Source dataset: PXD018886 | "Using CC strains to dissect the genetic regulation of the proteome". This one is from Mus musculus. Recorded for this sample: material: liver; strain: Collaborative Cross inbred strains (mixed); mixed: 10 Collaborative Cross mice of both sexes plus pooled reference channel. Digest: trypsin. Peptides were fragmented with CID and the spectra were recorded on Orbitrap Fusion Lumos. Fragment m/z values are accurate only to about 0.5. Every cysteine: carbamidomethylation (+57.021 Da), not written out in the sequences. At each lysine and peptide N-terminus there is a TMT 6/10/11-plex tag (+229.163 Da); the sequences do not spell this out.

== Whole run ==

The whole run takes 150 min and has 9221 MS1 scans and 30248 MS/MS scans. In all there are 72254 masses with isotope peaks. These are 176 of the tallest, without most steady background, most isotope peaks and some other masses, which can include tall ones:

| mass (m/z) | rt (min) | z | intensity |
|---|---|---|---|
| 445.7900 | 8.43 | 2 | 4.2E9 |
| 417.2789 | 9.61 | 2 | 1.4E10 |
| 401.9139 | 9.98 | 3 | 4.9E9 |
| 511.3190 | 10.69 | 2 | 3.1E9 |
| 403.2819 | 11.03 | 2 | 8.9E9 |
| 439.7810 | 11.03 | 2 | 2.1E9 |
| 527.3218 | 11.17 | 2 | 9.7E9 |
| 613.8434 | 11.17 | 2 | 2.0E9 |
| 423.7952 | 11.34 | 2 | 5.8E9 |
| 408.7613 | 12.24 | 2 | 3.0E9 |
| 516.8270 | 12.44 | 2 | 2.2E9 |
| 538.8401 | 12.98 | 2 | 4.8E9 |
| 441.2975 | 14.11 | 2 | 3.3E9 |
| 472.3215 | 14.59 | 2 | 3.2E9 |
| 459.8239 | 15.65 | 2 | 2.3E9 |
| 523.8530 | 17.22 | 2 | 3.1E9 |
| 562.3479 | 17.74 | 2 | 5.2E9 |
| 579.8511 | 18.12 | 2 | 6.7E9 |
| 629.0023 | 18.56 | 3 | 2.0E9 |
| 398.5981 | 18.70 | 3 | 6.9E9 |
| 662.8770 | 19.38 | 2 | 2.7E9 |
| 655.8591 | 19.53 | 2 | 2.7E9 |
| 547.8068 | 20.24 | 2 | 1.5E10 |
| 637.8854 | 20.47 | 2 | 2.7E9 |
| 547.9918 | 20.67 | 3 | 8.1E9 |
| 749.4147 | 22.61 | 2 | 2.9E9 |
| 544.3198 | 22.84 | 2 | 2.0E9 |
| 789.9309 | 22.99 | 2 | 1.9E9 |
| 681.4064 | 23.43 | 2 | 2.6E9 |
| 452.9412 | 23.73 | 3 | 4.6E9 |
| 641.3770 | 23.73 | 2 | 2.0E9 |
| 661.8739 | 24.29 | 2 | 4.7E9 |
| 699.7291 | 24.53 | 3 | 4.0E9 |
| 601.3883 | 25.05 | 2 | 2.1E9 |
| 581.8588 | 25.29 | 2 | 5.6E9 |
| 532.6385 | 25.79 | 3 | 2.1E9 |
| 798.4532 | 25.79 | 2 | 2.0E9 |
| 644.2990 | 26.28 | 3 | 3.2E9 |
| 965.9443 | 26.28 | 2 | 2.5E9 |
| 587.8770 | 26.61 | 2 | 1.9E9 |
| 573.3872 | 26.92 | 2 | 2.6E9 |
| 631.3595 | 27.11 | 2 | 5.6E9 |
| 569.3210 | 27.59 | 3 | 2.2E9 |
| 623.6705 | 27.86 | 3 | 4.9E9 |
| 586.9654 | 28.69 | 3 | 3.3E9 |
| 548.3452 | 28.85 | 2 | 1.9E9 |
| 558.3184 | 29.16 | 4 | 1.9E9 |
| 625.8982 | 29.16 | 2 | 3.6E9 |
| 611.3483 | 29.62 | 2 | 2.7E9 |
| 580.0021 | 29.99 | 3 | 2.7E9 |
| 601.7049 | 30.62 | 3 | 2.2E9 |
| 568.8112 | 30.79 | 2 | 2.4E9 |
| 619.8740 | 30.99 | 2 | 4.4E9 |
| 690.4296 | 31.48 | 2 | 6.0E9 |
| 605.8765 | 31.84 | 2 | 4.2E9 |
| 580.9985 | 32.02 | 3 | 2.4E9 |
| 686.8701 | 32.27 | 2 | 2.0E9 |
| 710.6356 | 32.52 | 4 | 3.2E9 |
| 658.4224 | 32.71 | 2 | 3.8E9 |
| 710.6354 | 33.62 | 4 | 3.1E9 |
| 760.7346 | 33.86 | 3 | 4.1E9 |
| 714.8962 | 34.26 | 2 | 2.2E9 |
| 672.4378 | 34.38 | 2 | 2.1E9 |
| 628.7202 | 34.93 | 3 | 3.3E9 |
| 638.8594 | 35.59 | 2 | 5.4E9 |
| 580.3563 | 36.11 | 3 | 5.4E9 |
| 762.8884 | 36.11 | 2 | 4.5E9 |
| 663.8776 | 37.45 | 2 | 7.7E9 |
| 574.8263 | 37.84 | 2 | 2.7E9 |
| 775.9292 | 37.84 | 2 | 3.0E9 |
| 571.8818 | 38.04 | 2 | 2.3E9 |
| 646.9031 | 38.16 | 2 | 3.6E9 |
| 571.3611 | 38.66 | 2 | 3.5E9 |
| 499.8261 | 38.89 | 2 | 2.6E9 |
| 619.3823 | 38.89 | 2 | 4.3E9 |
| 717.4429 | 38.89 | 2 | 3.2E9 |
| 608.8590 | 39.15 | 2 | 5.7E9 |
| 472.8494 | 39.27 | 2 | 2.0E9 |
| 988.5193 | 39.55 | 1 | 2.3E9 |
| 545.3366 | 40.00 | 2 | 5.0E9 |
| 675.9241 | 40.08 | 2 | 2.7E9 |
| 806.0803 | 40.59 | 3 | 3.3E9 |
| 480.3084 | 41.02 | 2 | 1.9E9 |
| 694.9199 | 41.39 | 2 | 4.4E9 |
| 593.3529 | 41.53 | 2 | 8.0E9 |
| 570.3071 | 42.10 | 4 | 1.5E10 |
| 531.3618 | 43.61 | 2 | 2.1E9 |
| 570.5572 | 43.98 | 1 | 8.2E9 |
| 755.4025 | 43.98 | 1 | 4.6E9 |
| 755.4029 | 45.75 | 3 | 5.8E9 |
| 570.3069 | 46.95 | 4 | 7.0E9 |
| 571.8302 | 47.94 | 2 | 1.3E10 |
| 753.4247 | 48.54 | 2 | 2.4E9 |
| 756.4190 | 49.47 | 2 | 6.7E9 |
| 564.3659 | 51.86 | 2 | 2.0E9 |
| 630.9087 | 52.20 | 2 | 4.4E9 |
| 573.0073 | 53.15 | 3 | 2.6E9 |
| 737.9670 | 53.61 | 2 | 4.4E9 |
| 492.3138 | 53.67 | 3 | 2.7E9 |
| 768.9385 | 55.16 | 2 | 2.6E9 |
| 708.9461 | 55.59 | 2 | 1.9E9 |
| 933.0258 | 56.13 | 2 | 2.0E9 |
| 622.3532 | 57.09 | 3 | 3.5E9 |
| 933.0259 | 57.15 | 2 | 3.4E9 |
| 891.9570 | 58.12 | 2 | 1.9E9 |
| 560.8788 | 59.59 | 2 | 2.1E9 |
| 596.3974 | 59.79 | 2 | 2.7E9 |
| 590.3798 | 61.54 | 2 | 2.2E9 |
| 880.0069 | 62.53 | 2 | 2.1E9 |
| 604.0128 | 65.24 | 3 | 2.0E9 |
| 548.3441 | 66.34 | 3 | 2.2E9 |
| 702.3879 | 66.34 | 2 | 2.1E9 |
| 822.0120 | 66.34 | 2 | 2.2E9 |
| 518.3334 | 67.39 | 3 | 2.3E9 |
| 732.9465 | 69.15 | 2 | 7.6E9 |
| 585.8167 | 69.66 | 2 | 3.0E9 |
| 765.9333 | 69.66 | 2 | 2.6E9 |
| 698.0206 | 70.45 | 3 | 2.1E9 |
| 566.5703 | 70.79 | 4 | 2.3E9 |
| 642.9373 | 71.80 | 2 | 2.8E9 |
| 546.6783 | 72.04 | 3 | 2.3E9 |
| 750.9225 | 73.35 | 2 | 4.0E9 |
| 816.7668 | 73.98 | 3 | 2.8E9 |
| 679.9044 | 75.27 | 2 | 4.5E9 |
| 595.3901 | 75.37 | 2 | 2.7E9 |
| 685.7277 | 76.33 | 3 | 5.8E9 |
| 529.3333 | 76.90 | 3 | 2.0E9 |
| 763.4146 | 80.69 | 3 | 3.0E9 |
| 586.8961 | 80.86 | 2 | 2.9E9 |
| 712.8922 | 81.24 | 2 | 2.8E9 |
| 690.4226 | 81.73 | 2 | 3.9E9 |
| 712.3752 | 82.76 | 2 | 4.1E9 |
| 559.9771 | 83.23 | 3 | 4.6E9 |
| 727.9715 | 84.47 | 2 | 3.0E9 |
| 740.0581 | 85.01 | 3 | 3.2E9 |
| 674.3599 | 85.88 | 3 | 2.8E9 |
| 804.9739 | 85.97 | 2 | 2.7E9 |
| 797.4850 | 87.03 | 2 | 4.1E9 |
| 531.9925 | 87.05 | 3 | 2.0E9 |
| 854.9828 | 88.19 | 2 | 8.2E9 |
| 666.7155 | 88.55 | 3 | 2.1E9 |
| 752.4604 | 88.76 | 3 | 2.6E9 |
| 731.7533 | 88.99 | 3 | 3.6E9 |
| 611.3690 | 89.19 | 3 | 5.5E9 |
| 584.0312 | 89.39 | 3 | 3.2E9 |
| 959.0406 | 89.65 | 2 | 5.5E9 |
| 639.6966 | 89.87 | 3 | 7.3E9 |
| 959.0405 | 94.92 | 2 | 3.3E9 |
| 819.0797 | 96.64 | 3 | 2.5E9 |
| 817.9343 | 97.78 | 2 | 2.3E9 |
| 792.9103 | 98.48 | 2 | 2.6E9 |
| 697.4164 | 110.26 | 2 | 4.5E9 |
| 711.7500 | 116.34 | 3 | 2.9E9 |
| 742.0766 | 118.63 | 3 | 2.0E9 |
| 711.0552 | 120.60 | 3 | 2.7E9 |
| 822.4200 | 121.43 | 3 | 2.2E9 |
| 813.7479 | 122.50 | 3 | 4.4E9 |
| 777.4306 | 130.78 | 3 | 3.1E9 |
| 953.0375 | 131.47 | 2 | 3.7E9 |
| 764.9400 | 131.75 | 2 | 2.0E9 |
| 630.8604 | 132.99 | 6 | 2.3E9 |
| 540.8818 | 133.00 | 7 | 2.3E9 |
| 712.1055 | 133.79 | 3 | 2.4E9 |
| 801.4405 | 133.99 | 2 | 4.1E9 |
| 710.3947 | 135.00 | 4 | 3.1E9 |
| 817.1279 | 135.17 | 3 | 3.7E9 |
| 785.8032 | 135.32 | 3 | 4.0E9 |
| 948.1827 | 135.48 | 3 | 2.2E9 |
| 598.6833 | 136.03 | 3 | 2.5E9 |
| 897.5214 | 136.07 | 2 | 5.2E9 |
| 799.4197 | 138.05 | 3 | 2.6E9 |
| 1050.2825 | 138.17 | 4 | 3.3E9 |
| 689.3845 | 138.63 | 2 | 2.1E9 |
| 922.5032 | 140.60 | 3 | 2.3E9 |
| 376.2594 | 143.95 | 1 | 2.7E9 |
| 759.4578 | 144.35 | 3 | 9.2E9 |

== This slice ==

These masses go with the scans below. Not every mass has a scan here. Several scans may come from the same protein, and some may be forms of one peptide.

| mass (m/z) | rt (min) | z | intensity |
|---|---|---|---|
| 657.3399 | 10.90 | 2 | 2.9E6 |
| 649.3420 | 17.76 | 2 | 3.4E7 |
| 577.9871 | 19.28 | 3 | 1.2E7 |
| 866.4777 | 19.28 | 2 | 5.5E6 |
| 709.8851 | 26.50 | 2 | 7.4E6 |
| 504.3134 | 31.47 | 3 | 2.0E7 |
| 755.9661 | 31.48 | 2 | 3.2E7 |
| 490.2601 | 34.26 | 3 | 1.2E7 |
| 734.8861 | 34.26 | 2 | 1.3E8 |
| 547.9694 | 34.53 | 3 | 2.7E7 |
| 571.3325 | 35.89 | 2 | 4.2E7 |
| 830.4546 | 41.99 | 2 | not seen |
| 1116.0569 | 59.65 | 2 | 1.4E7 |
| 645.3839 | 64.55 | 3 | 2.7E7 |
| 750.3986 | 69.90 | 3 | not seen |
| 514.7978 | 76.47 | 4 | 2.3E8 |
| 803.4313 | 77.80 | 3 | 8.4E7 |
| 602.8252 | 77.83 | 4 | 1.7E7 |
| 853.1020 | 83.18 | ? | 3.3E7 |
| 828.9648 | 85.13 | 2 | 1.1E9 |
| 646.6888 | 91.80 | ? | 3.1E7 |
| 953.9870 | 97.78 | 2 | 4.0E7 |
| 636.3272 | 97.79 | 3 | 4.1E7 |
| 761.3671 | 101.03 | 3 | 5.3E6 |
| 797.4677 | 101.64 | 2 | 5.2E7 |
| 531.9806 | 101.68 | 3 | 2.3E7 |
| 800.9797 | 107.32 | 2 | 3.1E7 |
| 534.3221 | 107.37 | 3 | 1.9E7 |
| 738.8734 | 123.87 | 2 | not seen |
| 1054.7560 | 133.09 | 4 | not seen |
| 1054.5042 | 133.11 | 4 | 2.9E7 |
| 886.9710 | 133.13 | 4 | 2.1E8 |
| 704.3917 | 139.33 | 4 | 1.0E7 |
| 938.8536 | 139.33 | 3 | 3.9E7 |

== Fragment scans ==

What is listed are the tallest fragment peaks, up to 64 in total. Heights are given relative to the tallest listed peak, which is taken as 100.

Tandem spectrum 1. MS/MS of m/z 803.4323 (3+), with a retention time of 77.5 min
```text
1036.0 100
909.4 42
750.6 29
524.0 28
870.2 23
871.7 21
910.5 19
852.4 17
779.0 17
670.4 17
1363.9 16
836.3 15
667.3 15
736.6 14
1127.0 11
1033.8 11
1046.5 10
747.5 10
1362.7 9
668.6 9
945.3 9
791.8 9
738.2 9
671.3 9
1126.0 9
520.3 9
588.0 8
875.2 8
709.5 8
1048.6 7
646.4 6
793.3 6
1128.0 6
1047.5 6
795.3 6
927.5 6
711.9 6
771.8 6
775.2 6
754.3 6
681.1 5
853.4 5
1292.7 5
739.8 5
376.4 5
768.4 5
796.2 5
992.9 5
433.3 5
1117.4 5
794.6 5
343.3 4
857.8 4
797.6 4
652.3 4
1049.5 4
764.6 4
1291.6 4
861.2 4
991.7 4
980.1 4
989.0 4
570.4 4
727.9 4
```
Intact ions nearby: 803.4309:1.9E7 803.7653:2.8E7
Peak assignments:
ion	m/z
y2 +GK	433.3
y3 +S	520.3
y4 +F	667.3
y6 +GA	795.3
y7 +G	852.4
y8 +G	909.4
y9 +H	1046.5
y9²⁺	524.0
y10 +A	1117.4
y11²⁺ +G	588.0
y13²⁺ +GW	709.5
y16²⁺ +TYG	870.2
y17²⁺ +D	927.5
y19²⁺ +IV	1033.8
b1 +I	343.3
b4 +IVD	670.4
b8	1048.6
b10 +WG	1291.6
b10²⁺	646.4
b11 +A	1362.7
b12²⁺ +H	750.6
b13²⁺ +G	779.0
b15²⁺ +GG	836.3
b16²⁺ +A	871.7
b17²⁺ +F	945.3
y14²⁺ or y5	738.2
b4 isotope	671.3
y7 isotope	853.4
y8 isotope	910.5
y9 isotope	1047.5
b8 isotope	1049.5
Proposed peptide: IIVDTYGGWGAHGGGAFSGK
Confidence: 99%
Protein: S-adenosylmethionine synthase isoform type-1 (Mat1a, Q91X83) (or a close relative)

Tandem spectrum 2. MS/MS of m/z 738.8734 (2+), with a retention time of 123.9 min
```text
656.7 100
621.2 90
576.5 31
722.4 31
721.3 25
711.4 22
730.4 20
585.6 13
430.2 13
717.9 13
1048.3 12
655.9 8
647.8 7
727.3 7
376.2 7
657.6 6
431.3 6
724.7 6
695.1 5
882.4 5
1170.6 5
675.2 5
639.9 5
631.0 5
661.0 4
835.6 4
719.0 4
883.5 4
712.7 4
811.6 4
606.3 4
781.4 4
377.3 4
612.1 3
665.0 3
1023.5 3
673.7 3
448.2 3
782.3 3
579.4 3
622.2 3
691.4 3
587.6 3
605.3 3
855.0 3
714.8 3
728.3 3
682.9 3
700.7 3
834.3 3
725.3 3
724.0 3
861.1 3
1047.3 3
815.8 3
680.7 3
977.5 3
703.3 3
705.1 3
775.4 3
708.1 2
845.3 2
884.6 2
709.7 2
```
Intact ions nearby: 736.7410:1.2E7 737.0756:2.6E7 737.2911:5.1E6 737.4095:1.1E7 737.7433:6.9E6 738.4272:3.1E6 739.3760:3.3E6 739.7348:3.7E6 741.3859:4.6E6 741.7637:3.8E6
Peak assignments: no ion series assigned
Proposed peptide: not identified

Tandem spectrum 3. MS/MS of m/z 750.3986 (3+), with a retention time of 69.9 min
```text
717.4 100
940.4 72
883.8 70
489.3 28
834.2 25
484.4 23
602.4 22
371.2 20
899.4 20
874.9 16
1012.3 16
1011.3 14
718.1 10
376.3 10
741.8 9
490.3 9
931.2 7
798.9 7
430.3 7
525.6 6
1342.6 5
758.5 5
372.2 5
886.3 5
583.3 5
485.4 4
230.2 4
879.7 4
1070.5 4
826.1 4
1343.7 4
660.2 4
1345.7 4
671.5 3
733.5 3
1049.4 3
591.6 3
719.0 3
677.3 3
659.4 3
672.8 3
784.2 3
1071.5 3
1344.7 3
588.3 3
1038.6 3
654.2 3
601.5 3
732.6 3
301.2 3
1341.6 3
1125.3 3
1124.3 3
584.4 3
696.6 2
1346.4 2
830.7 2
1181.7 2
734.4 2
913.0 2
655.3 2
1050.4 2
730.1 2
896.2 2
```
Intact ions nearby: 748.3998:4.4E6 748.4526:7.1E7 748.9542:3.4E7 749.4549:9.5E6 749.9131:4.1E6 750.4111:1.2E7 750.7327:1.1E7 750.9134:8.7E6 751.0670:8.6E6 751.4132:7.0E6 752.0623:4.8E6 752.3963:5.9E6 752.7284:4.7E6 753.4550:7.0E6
Peak assignments:
ion	m/z
y3 +PVR	371.2
y4 +I	484.4
y5 +V	583.3
y16²⁺	896.2
b4	659.4
b5 +V	758.5
b13²⁺	834.2
b14²⁺ +V	883.8
b15²⁺ +I	940.4
b14-H2O²⁺ or b14-NH3²⁺	874.9
y3 isotope	372.2
y4 isotope	485.4
Proposed peptide: TQVTVQYMQDN(deam)GAVIPVR
Confidence: 65%
Not ruled out: TQVTVQ(deam)YMQDNGAVIPVR, 15%; TQVTVQYMQ(deam)DNGAVIPVR, 5%
Protein: S-adenosylmethionine synthase isoform type-1 (Mat1a, Q91X83)

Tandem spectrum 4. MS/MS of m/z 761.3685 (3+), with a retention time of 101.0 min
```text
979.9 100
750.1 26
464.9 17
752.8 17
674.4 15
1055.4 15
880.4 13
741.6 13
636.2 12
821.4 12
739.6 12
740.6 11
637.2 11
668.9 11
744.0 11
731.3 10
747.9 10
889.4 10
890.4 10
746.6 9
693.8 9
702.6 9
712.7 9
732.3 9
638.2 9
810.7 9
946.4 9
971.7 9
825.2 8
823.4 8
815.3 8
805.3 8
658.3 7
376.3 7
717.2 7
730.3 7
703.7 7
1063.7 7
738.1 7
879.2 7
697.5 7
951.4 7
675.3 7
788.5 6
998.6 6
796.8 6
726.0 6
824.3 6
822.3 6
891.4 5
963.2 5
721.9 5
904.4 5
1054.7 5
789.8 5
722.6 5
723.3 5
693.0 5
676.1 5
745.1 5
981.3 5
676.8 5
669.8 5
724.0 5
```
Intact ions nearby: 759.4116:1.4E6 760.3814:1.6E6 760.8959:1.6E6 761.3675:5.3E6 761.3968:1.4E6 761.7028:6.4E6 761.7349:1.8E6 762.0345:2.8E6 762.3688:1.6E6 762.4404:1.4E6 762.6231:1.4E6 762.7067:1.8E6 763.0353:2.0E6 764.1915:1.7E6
Peak assignments:
ion	m/z
y5	636.2
y7 +GW	879.2
y12²⁺	668.9
y14²⁺ +TG	747.9
b4	674.4
b5 +G	731.3
b6 +G	788.5
b7 +T	889.4
b8 +G	946.4
b13²⁺	702.6
b4 isotope	675.3
Proposed peptide: FSPIGGTGPSSDAGWGCMLR
Confidence: 90%
Protein: Cysteine protease ATG4A (Atg4a, Q8C9S8)

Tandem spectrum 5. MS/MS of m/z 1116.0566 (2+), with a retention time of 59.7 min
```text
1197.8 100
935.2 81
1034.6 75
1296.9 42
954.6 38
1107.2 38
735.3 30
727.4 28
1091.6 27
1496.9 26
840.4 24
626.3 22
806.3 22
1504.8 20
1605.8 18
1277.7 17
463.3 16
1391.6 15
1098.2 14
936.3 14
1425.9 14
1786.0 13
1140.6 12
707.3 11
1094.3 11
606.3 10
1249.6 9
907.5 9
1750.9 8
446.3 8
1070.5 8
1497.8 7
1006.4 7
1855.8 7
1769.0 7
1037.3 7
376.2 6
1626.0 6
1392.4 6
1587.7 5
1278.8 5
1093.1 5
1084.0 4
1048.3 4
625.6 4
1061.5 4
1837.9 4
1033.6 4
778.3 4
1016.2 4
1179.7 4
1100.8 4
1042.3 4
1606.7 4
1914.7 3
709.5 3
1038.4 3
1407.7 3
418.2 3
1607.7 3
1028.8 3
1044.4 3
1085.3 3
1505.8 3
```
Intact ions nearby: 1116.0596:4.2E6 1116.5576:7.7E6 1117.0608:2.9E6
Peak assignments:
ion	m/z
y1 +K	376.2
y2 +S	463.3
y3 +Y	626.3
y4 +T	727.4
y5 +L	840.4
y6 +N	954.6
y7 +W	1140.6
y8 +G	1197.8
y9 +V	1296.9
y10 +E	1425.9
y11 +A	1496.9
y12 +E	1626.0
y13 +C	1786.0
b2 +SE	446.3
b3 +C	606.3
b4 +E	735.3
b5 +A	806.3
b6 +E	935.2
b7 +V	1034.6
b8 +G	1091.6
b9 +W	1277.7
b10 +N	1391.6
b11 +L	1504.8
b12 +T	1605.8
b14 +YS	1855.8
y4-H2O	709.5
y8-H2O	1179.7
y10-H2O	1407.7
b12-H2O	1587.7
b13-H2O	1750.9
b14-H2O	1837.9
a2	418.2
a4	707.3
a5	778.3
a6	907.5
a7	1006.4
a9	1249.6
parent-H2O²⁺	1107.2
b6 isotope	936.3
y11 isotope	1497.8
b11 isotope	1505.8
b12 isotope	1606.7
Proposed peptide: SECEAEVGWNLTYSK
Confidence: 99%
Protein: START domain-containing protein 10 (Stard10, Q9JMD3)

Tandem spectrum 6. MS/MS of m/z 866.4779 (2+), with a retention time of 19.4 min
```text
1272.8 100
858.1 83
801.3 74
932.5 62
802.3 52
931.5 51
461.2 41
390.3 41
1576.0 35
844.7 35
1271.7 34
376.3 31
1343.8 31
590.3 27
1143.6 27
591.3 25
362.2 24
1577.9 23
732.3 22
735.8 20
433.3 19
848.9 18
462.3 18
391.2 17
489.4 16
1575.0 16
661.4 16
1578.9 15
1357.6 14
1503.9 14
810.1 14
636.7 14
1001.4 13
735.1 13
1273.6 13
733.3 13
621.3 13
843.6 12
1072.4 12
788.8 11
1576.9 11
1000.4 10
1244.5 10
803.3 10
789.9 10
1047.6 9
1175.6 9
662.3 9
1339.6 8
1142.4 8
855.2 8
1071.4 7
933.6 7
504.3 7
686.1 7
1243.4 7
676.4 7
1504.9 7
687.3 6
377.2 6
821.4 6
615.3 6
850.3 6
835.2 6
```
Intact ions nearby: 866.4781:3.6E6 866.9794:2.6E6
Peak assignments:
ion	m/z
y1 +K	376.3
y2 +L	489.4
y3 +T	590.3
y4 +A	661.4
y5 +A	732.3
y7 +AQ	931.5
y11	1271.7
y11²⁺	636.7
b1 +C	390.3
b2 +A	461.2
b4 +PG	615.3
b5 +A	686.1
b6 +D	801.3
b8 +AQ	1000.4
b9 +A	1071.4
b10 +A	1142.4
b11 +T	1243.4
b12-NH3	1339.6
a1	362.2
a2	433.3
y1 isotope	377.2
b2 isotope	462.3
y4 isotope	662.3
y5 isotope	733.3
Proposed peptide: CAPGADAQAATLK
Confidence: 99%
Protein: Protein mono-ADP-ribosyltransferase PARP12 (Parp12, Q8BZ20)

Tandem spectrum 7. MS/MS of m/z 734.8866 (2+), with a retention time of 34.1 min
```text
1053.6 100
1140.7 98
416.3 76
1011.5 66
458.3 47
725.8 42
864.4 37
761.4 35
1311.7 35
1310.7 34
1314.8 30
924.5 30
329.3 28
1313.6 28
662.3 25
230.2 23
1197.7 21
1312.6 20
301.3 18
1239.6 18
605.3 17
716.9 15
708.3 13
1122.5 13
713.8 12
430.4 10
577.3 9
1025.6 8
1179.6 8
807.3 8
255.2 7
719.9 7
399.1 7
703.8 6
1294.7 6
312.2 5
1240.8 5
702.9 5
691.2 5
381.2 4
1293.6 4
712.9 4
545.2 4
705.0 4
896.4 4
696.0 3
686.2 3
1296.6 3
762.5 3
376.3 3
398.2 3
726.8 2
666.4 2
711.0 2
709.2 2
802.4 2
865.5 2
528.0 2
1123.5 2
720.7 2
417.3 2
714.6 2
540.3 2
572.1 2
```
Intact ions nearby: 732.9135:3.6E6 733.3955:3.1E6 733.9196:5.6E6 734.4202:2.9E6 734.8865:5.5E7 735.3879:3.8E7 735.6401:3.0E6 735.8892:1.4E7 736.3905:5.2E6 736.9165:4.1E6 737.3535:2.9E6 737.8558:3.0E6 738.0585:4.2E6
Peak assignments:
ion	m/z
y4	416.3
y5 +E	545.2
y6 +Y	708.3
y8 +GV	864.4
y9 +F	1011.5
b2 +VE	458.3
b3 +F	605.3
b4 +G	662.3
b5 +V	761.4
b6 +Y	924.5
b7 +E	1053.6
b9 +SG	1197.7
b10 +P	1294.7
y2-NH3	255.2
y3-NH3	312.2
y4-H2O	398.2
y4-NH3	399.1
y6-NH3	691.2
b9-H2O	1179.6
a1	301.3
a2	430.4
a3	577.3
a6	896.4
a7	1025.6
b1 or y3	329.3
b8-H2O or y10-H2O	1122.5
y10 or b8	1140.7
parent-H2O²⁺	725.8
y4 isotope	417.3
y6 isotope	709.2
b5 isotope	762.5
y8 isotope	865.5
Proposed peptide: VEFGVYESGPR
Confidence: 99%
Protein: Phosphoinositide 3-kinase adapter protein 1 (Pik3ap1, Q9EQ32)

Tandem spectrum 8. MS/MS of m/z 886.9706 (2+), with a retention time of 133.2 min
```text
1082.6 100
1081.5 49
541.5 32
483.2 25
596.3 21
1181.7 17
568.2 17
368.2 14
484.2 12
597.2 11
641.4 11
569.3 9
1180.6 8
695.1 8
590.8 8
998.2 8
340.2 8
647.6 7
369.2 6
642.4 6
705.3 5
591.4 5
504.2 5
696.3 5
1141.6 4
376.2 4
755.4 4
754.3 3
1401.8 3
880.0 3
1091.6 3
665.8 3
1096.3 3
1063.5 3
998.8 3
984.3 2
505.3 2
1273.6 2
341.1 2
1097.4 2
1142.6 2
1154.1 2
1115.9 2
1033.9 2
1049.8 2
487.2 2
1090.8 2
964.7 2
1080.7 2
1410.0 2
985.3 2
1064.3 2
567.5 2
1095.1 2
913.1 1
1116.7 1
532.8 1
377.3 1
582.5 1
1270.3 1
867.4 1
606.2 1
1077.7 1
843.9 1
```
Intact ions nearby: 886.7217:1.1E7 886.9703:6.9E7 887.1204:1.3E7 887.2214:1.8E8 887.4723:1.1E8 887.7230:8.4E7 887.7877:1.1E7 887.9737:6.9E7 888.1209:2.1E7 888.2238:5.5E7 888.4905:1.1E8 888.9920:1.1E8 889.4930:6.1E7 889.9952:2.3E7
Peak assignments: no ion series assigned
Proposed peptide: none found

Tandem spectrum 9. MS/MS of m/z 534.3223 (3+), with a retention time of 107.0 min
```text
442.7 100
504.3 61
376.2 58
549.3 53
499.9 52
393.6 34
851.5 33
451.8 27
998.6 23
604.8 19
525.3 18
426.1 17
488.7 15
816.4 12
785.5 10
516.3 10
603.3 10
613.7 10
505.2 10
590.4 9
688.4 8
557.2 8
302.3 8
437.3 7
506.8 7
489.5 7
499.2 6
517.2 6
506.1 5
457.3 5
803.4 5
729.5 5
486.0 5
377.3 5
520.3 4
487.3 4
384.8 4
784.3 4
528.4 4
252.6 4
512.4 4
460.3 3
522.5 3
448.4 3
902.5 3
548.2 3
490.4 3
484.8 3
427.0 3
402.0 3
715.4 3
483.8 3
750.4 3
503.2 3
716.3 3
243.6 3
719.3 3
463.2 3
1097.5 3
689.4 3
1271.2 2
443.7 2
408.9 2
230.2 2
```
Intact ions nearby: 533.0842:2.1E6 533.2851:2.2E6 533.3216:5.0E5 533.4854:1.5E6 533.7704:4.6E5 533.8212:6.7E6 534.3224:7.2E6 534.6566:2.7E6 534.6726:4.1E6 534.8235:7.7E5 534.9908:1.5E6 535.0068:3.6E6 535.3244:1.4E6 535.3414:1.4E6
Peak assignments:
ion	m/z
y1 +K	376.2
y2 +Q	504.3
y2²⁺	252.6
y3 +V	603.3
y3²⁺	302.3
y4 +F	750.4
y5²⁺ +Y	457.3
b4	688.4
b5 +Y	851.5
b6 +F	998.6
b6²⁺	499.9
b7 +V	1097.5
b7²⁺	549.3
b8²⁺ +Q	613.7
y2-NH3	487.3
b5²⁺ or b2-H2O	426.1
b8-H2O²⁺ or b8-NH3²⁺	604.8
y1 isotope	377.3
y2 isotope	505.2
b4 isotope	689.4
Proposed peptide: TLPFYFVQK
Confidence: 99%
Protein: Protein mono-ADP-ribosyltransferase PARP12 (Parp12, Q8BZ20)

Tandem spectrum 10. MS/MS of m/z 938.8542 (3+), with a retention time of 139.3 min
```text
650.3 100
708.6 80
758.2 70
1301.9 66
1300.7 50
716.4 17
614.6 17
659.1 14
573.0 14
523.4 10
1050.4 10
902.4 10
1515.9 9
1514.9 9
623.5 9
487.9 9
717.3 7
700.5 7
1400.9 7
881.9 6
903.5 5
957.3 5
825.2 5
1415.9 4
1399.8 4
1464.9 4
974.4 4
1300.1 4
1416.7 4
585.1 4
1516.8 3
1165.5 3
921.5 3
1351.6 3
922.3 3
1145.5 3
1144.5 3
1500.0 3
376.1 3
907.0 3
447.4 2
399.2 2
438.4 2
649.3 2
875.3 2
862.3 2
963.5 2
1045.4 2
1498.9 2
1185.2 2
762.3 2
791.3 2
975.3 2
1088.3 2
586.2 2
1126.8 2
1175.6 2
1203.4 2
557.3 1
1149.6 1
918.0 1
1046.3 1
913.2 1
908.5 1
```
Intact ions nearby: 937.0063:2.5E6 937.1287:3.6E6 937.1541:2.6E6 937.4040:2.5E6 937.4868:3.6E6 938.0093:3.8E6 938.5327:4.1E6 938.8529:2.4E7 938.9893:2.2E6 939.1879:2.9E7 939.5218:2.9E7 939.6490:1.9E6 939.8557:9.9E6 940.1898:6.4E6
Peak assignments:
ion	m/z
y1 +K	376.1
y2 +A	447.4
y5 +PTA	716.4
y6 +W	902.4
y9 +PDW	1300.7
y10 +V	1399.8
y10²⁺	700.5
y11 +V	1498.9
y15²⁺	921.5
b6	875.3
b7 +V	974.4
b7²⁺	487.9
b8²⁺ +A	523.4
b9²⁺ +V	573.0
b10²⁺ +T	623.5
b11²⁺ +A	659.1
b12 +V	1415.9
b12²⁺	708.6
b13 +V	1514.9
b13²⁺	758.2
b17²⁺	1050.4
y5 isotope	717.3
y6 isotope	903.5
b7 isotope	975.3
b12 isotope	1416.7
b13 isotope	1515.9
Proposed peptide: TSESQLVAVTAVVPDWWPTAAK
Confidence: 99%
Protein: Iron-sulfur cluster assembly factor IBA57, mitochondrial (Iba57, Q8CAK1)

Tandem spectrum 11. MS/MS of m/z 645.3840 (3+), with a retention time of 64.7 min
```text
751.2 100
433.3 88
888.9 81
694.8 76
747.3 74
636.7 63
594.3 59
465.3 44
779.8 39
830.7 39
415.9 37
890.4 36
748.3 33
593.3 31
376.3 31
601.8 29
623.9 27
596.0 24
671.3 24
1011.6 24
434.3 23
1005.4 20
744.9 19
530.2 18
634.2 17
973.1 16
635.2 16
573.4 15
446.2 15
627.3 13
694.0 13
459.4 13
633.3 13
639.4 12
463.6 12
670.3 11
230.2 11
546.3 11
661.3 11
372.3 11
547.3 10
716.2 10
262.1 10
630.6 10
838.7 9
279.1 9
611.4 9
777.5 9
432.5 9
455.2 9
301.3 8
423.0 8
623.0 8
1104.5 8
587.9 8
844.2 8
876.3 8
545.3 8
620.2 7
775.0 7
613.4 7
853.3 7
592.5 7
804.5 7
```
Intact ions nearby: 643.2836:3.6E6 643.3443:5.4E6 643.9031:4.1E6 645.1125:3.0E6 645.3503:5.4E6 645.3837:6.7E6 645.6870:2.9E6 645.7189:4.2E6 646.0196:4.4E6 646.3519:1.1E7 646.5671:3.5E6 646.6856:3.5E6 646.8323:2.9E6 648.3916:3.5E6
Peak assignments:
ion	m/z
y1 +K	376.3
y3 +PK	830.7
y4²⁺ +V	465.3
y5²⁺ +E	530.2
y6²⁺ +W	623.0
y7²⁺ +P	671.3
y8²⁺ +F	744.9
b2 +SE	446.2
b3 +F	593.3
b5 +PW	876.3
b6 +E	1005.4
b7 +V	1104.5
b8²⁺ +P	601.8
b9²⁺ +K	779.8
b8-H2O²⁺	592.5
y6³⁺ or y3²⁺	415.9
parent-H2O³⁺	639.4
Proposed peptide: SEFPWEVPKK
Confidence: 99%
Protein: S-adenosylmethionine synthase isoform type-1 (Mat1a, Q91X83)

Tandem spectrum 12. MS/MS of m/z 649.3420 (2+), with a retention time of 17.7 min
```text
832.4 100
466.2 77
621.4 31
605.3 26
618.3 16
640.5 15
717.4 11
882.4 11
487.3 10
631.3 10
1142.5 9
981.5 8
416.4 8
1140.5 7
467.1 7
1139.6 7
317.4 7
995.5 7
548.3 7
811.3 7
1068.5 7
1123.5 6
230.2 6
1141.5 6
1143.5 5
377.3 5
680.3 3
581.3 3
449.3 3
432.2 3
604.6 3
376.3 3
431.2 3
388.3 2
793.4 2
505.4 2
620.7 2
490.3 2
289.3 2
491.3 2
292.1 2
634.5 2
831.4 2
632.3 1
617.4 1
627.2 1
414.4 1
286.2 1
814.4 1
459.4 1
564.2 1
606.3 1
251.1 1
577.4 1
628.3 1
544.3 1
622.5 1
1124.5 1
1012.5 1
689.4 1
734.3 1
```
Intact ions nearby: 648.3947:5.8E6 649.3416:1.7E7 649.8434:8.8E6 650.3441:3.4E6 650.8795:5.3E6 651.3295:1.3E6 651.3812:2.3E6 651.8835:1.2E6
Peak assignments:
ion	m/z
y3 +YQR	466.2
y4 +D	581.3
y5 +V	680.3
y6 +M	811.3
y7 +A	882.4
y8 +V	981.5
b2 +SV	416.4
b3 +A	487.3
b4 +M	618.3
b5 +V	717.4
b6 +D	832.4
b7 +Y	995.5
b8 +Q	1123.5
y3-NH3	449.3
y6-H2O	793.4
a2	388.3
parent-H2O²⁺	640.5
y3 isotope	467.1
b8 isotope	1124.5
Proposed peptide: SVAMVDYQR
Confidence: 99%
Protein: S-adenosylmethionine synthase isoform type-1 (Mat1a, Q91X83)

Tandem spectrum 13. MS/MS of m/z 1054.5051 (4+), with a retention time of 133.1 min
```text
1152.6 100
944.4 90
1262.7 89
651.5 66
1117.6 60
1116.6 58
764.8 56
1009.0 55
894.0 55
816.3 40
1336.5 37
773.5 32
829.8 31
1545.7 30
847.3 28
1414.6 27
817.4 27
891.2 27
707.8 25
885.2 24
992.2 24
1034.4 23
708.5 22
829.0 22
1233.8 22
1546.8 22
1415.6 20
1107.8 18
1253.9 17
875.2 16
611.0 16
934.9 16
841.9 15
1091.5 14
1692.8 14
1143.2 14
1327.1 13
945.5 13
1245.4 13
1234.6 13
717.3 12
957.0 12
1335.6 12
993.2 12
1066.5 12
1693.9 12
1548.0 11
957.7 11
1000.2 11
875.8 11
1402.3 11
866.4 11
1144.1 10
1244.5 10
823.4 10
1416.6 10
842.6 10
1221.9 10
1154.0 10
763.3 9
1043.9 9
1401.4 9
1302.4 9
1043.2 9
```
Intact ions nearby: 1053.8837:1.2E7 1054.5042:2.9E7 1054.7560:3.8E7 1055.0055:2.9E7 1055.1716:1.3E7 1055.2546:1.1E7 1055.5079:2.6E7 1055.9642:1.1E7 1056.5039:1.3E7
Peak assignments:
ion	m/z
y9²⁺	611.0
y12²⁺ +ECM(ox)	829.0
y19²⁺	1233.8
y20³⁺ +G	841.9
y22²⁺ +MF	1401.4
b4	717.3
b5 +V	816.3
b7 +GA	944.4
b10 +GDQ	1244.5
b11²⁺ +G	651.5
b12 +L	1414.6
b13 +M	1545.7
b13²⁺	773.5
b14 +F	1692.8
b18²⁺	1043.2
b19-H2O²⁺ or y27³⁺	1091.5
y17²⁺ or b9	1116.6
y21²⁺ or b23-H2O²⁺	1335.6
b7 isotope	945.5
b12 isotope	1415.6
b14 isotope	1693.9
Proposed peptide: NEEDVGAGDQGLMFGYATDETEECM(ox)PLTIVLAHK
Confidence: 90%
Protein: S-adenosylmethionine synthase isoform type-1 (Mat1a, Q91X83)

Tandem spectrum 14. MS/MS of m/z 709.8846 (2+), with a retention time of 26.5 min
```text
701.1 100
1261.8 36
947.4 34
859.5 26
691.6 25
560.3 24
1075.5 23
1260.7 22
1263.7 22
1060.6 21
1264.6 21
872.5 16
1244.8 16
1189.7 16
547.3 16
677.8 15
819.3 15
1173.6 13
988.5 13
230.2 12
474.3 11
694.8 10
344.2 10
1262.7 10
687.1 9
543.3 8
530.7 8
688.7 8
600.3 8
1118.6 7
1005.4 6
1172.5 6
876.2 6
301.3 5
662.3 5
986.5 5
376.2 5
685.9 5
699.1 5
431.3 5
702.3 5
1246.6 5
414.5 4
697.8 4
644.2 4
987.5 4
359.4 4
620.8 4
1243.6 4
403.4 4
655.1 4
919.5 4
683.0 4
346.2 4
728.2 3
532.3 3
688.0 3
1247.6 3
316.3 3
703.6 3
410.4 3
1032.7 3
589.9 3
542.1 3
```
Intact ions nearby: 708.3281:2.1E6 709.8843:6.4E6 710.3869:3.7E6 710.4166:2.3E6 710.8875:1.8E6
Peak assignments:
ion	m/z
y5	600.3
y7 +MQ	859.5
y8 +E	988.5
y9 +S	1075.5
b1 +N	344.2
b2 +S	431.3
b3 +E	560.3
b5 +MQ	819.3
b6 +Q	947.4
b7 +I	1060.6
b8 +L	1173.6
b3-NH3	543.3
a1	316.3
a3	532.3
a6	919.5
parent-H2O²⁺	701.1
Proposed peptide: NSEMQQILAR
Confidence: 99%
Protein: Nucleolar GTP-binding protein 2 (Gnl2, Q99LH1)

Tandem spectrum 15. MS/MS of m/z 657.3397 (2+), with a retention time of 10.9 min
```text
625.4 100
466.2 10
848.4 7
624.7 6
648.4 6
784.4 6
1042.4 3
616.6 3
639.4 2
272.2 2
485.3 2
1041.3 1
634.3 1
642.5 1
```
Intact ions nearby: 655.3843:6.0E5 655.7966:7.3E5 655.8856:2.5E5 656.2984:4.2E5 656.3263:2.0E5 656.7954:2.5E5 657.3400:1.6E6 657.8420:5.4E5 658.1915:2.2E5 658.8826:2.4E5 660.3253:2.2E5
Compared with scan 12, the neutral mass is about 16.00 Da heavier. Shared peaks include that scan's y3. Shifted by that mass: scan 12's b4 to 634.3, b6 to 848.4.
Peak assignments:
ion	m/z
y3 +YQR	466.2
b4	634.3
b6 +VD	848.4
parent-H2O²⁺	648.4
Proposed peptide: SVAM(ox)VDYQR
Confidence: 60%
Protein: S-adenosylmethionine synthase isoform type-1 (Mat1a, Q91X83), if the peptide is right

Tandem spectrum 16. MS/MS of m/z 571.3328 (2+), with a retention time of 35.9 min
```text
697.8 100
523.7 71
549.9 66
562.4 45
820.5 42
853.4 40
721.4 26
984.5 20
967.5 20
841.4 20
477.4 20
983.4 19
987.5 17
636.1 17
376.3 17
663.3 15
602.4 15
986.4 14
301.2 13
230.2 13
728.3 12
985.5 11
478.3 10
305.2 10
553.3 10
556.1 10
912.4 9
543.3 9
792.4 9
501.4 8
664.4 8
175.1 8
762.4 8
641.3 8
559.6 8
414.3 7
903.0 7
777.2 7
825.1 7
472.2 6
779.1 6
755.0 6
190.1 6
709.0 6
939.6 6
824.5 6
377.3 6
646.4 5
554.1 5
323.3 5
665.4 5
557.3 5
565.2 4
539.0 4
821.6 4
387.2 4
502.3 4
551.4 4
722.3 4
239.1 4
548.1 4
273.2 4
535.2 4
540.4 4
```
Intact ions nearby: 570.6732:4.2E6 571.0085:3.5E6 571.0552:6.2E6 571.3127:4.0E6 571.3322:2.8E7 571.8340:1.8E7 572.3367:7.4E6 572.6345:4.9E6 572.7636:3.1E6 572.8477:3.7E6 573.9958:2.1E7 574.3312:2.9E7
Peak assignments:
ion	m/z
y1 +R	175.1
y4 +GVF	478.3
y5 +Y	641.3
y6 +S	728.3
y7 +L	841.4
b1 +A	301.2
b2 +L	414.3
b3 +S	501.4
b5 +YG	721.4
b6 +V	820.5
b7 +F	967.5
y2-NH3	305.2
y7-NH3	824.5
b4-H2O	646.4
a1	273.2
a6	792.4
a7	939.6
parent-H2O²⁺	562.4
b5 isotope	722.3
b6 isotope	821.6
Proposed peptide: ALSYGVFR
Confidence: 99%
Protein: Hypoxia up-regulated protein 1 (Hyou1, Q9JKR6)

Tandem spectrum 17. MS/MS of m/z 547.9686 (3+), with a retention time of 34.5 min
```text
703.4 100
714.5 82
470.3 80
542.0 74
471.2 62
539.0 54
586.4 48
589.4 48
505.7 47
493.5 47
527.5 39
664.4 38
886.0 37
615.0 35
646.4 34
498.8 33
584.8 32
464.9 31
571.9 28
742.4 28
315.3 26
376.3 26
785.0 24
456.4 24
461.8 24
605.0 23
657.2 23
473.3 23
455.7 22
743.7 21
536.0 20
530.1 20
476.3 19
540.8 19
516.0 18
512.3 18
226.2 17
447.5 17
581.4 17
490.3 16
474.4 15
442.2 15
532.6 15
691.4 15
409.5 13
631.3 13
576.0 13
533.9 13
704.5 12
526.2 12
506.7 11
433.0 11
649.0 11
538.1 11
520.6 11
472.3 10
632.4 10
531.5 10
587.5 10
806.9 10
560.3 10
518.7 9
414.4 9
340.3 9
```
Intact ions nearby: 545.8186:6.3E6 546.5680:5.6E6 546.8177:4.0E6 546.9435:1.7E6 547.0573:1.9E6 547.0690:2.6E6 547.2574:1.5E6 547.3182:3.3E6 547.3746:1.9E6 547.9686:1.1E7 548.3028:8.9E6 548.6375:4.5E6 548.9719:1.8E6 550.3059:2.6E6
Peak assignments:
ion	m/z
y3 +T(-h2o)GR	315.3
y4 +V	414.4
y5 +G	471.2
y8 +GDA	714.5
y10²⁺ +PQ	470.3
y11²⁺ +G	498.8
y12²⁺ +G	527.5
b2 +FV	476.3
b3 +I	589.4
b4 +G	646.4
b5 +G	703.4
b7²⁺ +PQ	464.9
b8²⁺ +G	493.5
b10²⁺ +DA	586.4
b11²⁺ +G	615.0
b12²⁺ +V	664.4
y5 isotope	472.3
b5 isotope	704.5
Proposed peptide: FVIGGPQGDAGVT(-h2o)GR
Confidence: 85%
Protein: S-adenosylmethionine synthase isoform type-1 (Mat1a, Q91X83)

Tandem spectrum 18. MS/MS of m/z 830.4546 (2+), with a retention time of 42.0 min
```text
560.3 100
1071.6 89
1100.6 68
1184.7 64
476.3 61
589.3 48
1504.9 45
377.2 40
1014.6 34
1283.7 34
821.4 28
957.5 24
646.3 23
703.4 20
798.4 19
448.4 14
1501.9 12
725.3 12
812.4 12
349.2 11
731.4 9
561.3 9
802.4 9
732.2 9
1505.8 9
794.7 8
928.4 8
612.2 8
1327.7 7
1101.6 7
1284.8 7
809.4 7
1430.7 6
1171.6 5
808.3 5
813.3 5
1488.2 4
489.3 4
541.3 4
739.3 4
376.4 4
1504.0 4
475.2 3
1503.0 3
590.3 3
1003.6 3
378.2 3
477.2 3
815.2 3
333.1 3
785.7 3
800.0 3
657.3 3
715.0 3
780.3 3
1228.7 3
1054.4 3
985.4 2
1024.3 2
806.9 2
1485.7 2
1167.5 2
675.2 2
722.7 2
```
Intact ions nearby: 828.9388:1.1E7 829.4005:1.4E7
Relative to scan 17, the neutral mass is about 18.01 Da heavier. Recurring here: scan 17's b2, b3, b4 and b5. Shifted by that mass: scan 17's y3 to 333.1, y5 to 489.3.
Peak assignments:
ion	m/z
y3 +TGR	333.1
y5 +GV	489.3
y6 +A	560.3
y10	957.5
y11 +G	1014.6
y12 +G	1071.6
y13 +I	1184.7
y14 +V	1283.7
b1 +F	377.2
b2 +V	476.3
b3 +I	589.3
b4 +G	646.3
b5 +G	703.4
b7 +PQ	928.4
b8 +G	985.4
b9 +D	1100.6
b10 +A	1171.6
b11 +G	1228.7
b12 +V	1327.7
b14 +TG	1485.7
y7-H2O	657.3
y12-NH3	1054.4
y13-NH3	1167.5
a1	349.2
a2	448.4
parent-H2O²⁺	821.4
b1 isotope	378.2
b2 isotope	477.2
b3 isotope	590.3
b9 isotope	1101.6
y14 isotope	1284.8
Proposed peptide: FVIGGPQGDAGVTGR
Confidence: 99%
Protein: S-adenosylmethionine synthase isoform type-1 (Mat1a, Q91X83)

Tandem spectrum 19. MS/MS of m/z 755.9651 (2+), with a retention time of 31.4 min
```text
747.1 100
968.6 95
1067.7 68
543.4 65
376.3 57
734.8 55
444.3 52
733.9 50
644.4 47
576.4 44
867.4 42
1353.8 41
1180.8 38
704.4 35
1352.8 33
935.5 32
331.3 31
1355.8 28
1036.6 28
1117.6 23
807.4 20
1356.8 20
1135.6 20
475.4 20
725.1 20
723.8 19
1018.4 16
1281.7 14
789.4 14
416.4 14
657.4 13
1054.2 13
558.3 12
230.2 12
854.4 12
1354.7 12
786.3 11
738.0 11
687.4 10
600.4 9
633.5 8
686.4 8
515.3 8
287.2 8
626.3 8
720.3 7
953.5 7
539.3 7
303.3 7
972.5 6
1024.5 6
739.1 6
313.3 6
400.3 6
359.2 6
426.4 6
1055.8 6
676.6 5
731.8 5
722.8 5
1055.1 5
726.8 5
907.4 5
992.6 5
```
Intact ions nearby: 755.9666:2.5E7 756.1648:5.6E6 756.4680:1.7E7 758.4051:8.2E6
Peak assignments:
ion	m/z
y1 +K	376.3
y2 +V	475.4
y3 +T	576.4
y4 +Q	704.4
y5 +Y	867.4
y6 +T	968.6
y7 +V	1067.7
y8 +I	1180.8
b1 +T	331.3
b2 +I	444.3
b3 +V	543.4
b4 +T	644.4
b5 +Y	807.4
b6 +Q	935.5
b7 +T	1036.6
b8 +V	1135.6
y1-NH3	359.2
y3-H2O	558.3
y4-H2O	686.4
y4-NH3	687.4
b2-H2O	426.4
b4-H2O	626.3
b5-H2O	789.4
b8-H2O	1117.6
a1	303.3
a2	416.4
a3	515.3
parent-H2O²⁺	747.1
Proposed peptide: TIVTYQTVK
Confidence: 99%
Protein: Hypoxia up-regulated protein 1 (Hyou1, Q9JKR6)

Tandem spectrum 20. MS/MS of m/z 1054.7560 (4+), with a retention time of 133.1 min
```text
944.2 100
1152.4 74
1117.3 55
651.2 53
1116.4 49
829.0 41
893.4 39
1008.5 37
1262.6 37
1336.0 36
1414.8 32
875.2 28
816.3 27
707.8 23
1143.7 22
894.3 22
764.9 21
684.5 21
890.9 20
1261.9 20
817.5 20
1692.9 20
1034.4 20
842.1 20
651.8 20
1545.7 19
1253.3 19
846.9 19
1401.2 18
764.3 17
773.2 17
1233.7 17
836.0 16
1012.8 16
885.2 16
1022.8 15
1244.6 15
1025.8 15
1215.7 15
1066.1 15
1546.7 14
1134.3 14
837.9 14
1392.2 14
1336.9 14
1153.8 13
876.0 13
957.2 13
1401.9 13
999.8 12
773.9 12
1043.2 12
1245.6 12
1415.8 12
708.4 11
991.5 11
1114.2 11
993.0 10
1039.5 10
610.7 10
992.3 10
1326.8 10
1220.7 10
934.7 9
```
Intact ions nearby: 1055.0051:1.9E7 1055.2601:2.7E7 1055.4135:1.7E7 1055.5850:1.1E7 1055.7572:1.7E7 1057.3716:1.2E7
Peak assignments:
ion	m/z
y9	1220.7
y10²⁺ +M(ox)	684.5
y12²⁺ +EC	829.0
y13²⁺ +E	893.4
y15²⁺ +ET	1008.5
y18²⁺ +ATD	1152.4
y19²⁺ +Y	1233.7
y21²⁺ +FG	1336.0
y21³⁺	890.9
y22²⁺ +M	1401.2
y22³⁺	934.7
b5	816.3
b7 +GA	944.2
b10 +GDQ	1244.6
b12 +GL	1414.8
b13 +M	1545.7
b14 +F	1692.9
b18²⁺	1043.2
b21²⁺ +DET	1215.7
b9 or y17²⁺	1116.4
b10 isotope	1245.6
b12 isotope	1415.8
Proposed peptide: NEEDVGAGDQGLMFGYATDETEECM(ox)PLTIVLAHK selected as M+1
Confidence: 85%
Protein: S-adenosylmethionine synthase isoform type-1 (Mat1a, Q91X83)

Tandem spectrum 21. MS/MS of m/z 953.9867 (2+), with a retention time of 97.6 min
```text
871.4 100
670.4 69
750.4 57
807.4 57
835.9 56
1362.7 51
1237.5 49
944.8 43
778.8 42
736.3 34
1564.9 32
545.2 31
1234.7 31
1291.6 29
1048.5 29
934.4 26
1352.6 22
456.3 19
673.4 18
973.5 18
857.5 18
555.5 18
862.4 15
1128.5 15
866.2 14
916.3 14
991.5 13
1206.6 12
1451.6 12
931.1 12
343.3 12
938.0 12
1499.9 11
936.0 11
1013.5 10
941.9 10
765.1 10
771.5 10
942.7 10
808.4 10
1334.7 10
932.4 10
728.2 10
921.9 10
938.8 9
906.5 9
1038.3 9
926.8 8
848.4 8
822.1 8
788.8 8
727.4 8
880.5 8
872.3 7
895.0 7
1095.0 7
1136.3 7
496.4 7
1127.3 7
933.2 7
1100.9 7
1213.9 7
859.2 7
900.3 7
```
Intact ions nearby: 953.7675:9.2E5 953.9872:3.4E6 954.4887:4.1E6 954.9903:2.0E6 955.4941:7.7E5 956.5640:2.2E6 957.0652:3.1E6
Compared with scan 1, the neutral mass is about 501.32 Da lighter. Recurring here: scan 1's b4, b8, b10, b11, b12²⁺, b13²⁺, b15²⁺ and b16²⁺. Moved by the same mass: that scan's y9 to 545.2 (y6 here).
Peak assignments:
ion	m/z
y6	545.2
y8 +GA	673.4
y10 +GW	916.3
y11 +G	973.5
y13 +TY	1237.5
y14 +D	1352.6
y15 +V	1451.6
y16 +I	1564.9
b1 +I	343.3
b2 +I	456.3
b3 +V	555.5
b4 +D	670.4
b5 +T	771.5
b6 +Y	934.4
b7 +G	991.5
b8 +G	1048.5
b9 +W	1234.7
b10 +G	1291.6
b11 +A	1362.7
b12 +H	1499.9
b12²⁺	750.4
b13²⁺ +G	778.8
b14²⁺ +G	807.4
b15²⁺ +G	835.9
b16²⁺ +A	871.4
a6	906.5
a9	1206.6
a11	1334.7
parent-H2O²⁺	944.8
Proposed peptide: IIVDTYGGWGAHGGGAF
Confidence: 99%
Protein: S-adenosylmethionine synthase isoform type-1 (Mat1a, Q91X83) (or a close relative)

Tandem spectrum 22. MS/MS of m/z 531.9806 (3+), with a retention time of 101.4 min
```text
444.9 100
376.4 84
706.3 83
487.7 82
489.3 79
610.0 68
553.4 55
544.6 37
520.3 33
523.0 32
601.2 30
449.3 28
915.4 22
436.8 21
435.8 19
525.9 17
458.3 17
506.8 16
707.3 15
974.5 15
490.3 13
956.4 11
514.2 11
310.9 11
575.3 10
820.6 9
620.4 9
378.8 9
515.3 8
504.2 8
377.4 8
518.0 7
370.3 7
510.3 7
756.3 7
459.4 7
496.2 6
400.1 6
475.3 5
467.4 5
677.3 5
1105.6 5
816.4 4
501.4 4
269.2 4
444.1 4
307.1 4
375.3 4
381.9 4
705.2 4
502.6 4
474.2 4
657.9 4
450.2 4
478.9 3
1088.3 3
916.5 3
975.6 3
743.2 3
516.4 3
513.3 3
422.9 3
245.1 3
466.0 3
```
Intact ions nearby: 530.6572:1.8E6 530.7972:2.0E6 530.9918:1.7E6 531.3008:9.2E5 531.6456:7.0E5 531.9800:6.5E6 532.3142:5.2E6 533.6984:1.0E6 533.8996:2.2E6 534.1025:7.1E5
Peak assignments:
ion	m/z
y1 +K	376.4
y2 +L	489.3
y2²⁺	245.1
y3 +M	620.4
y3²⁺	310.9
y4 +G	677.3
y6²⁺ +PN	444.9
y7²⁺ +M	510.3
b3 +VFV	575.3
b4 +M	706.3
b7 +PNG	974.5
b7²⁺	487.7
b8 +M	1105.6
b8²⁺	553.4
b9²⁺ +L	610.0
b2-H2O	458.3
b7-H2O	956.4
b8-H2O²⁺	544.6
parent-H2O³⁺	525.9
y1 isotope	377.4
y2 isotope	490.3
b4 isotope	707.3
b7 isotope	975.6
Proposed peptide: VFVMPNGMLK
Confidence: 99%
Protein: Proteasome activator complex subunit 3 (Psme3, P61290)

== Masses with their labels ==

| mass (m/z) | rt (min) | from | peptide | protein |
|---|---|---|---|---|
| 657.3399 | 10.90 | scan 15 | SVAM(ox)VDYQR (uncertain) | Mat1a, if the peptide is right |
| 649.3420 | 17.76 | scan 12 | SVAMVDYQR | Mat1a |
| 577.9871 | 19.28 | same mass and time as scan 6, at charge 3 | CAPGADAQAATLK | Parp12 |
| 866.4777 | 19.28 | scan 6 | CAPGADAQAATLK | Parp12 |
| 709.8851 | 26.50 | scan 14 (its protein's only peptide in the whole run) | NSEMQQILAR | Gnl2 (rests on one peptide) |
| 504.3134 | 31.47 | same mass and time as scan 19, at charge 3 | TIVTYQTVK | Hyou1 |
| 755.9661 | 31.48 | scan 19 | TIVTYQTVK | Hyou1 |
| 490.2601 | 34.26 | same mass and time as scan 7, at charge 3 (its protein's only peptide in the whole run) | VEFGVYESGPR | Pik3ap1 (rests on one peptide) |
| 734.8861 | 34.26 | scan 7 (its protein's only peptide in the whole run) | VEFGVYESGPR | Pik3ap1 (rests on one peptide) |
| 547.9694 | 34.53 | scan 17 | FVIGGPQGDAGVT(-h2o)GR | Mat1a |
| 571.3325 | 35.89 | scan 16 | ALSYGVFR | Hyou1 |
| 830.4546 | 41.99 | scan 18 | FVIGGPQGDAGVTGR | Mat1a |
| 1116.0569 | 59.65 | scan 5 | SECEAEVGWNLTYSK | Stard10 |
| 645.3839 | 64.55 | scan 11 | SEFPWEVPKK | Mat1a |
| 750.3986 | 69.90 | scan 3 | TQVTVQYMQDN(deam)GAVIPVR (site uncertain) | Mat1a |
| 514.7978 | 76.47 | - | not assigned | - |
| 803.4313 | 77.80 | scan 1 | IIVDTYGGWGAHGGGAFSGK | Mat1a (or a close relative) |
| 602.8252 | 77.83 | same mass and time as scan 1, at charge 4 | IIVDTYGGWGAHGGGAFSGK | Mat1a (or a close relative) |
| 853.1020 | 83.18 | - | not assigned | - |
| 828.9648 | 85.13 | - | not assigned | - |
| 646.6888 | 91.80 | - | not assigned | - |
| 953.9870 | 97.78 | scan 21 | IIVDTYGGWGAHGGGAF | Mat1a (or a close relative) |
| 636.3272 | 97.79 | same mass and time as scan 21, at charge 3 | IIVDTYGGWGAHGGGAF | Mat1a (or a close relative) |
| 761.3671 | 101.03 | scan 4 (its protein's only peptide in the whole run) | FSPIGGTGPSSDAGWGCMLR | Atg4a (rests on one peptide) |
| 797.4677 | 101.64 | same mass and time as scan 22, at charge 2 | VFVMPNGMLK | Psme3 |
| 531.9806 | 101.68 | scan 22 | VFVMPNGMLK | Psme3 |
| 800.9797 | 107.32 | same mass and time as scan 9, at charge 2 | TLPFYFVQK | Parp12 |
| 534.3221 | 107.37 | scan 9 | TLPFYFVQK | Parp12 |
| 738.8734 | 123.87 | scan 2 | not assigned | - |
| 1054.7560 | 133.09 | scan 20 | NEEDVGAGDQGLMFGYATDETEECM(ox)PLTIVLAHK selected as M+1 | Mat1a |
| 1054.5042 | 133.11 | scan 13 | NEEDVGAGDQGLMFGYATDETEECM(ox)PLTIVLAHK | Mat1a |
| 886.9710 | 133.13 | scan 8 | not assigned | - |
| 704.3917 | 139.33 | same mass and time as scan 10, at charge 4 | TSESQLVAVTAVVPDWWPTAAK | Iba57 |
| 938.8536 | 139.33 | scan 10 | TSESQLVAVTAVVPDWWPTAAK | Iba57 |

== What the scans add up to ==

- Scans 1, 3, 11, 12, 13, 17, 18, 20 and 21: 7 peptides of S-adenosylmethionine synthase isoform type-1 (Mat1a, Q91X83). These scans cover residues 74-82, 127-160, 183-200, 251-265, 267-286 and 384-393 of its 396 residues. 2 of the peptides could also come from a close relative. Scan 15 may belong here too.
- Scans 6 and 9: 2 peptides of Protein mono-ADP-ribosyltransferase PARP12 (Parp12, Q8BZ20). These scans cover residues 426-438 and 530-538 of its 711 residues.
- Scans 16 and 19: 2 peptides of Hypoxia up-regulated protein 1 (Hyou1, Q9JKR6). These scans cover residues 210-217 and 241-249 of its 999 residues.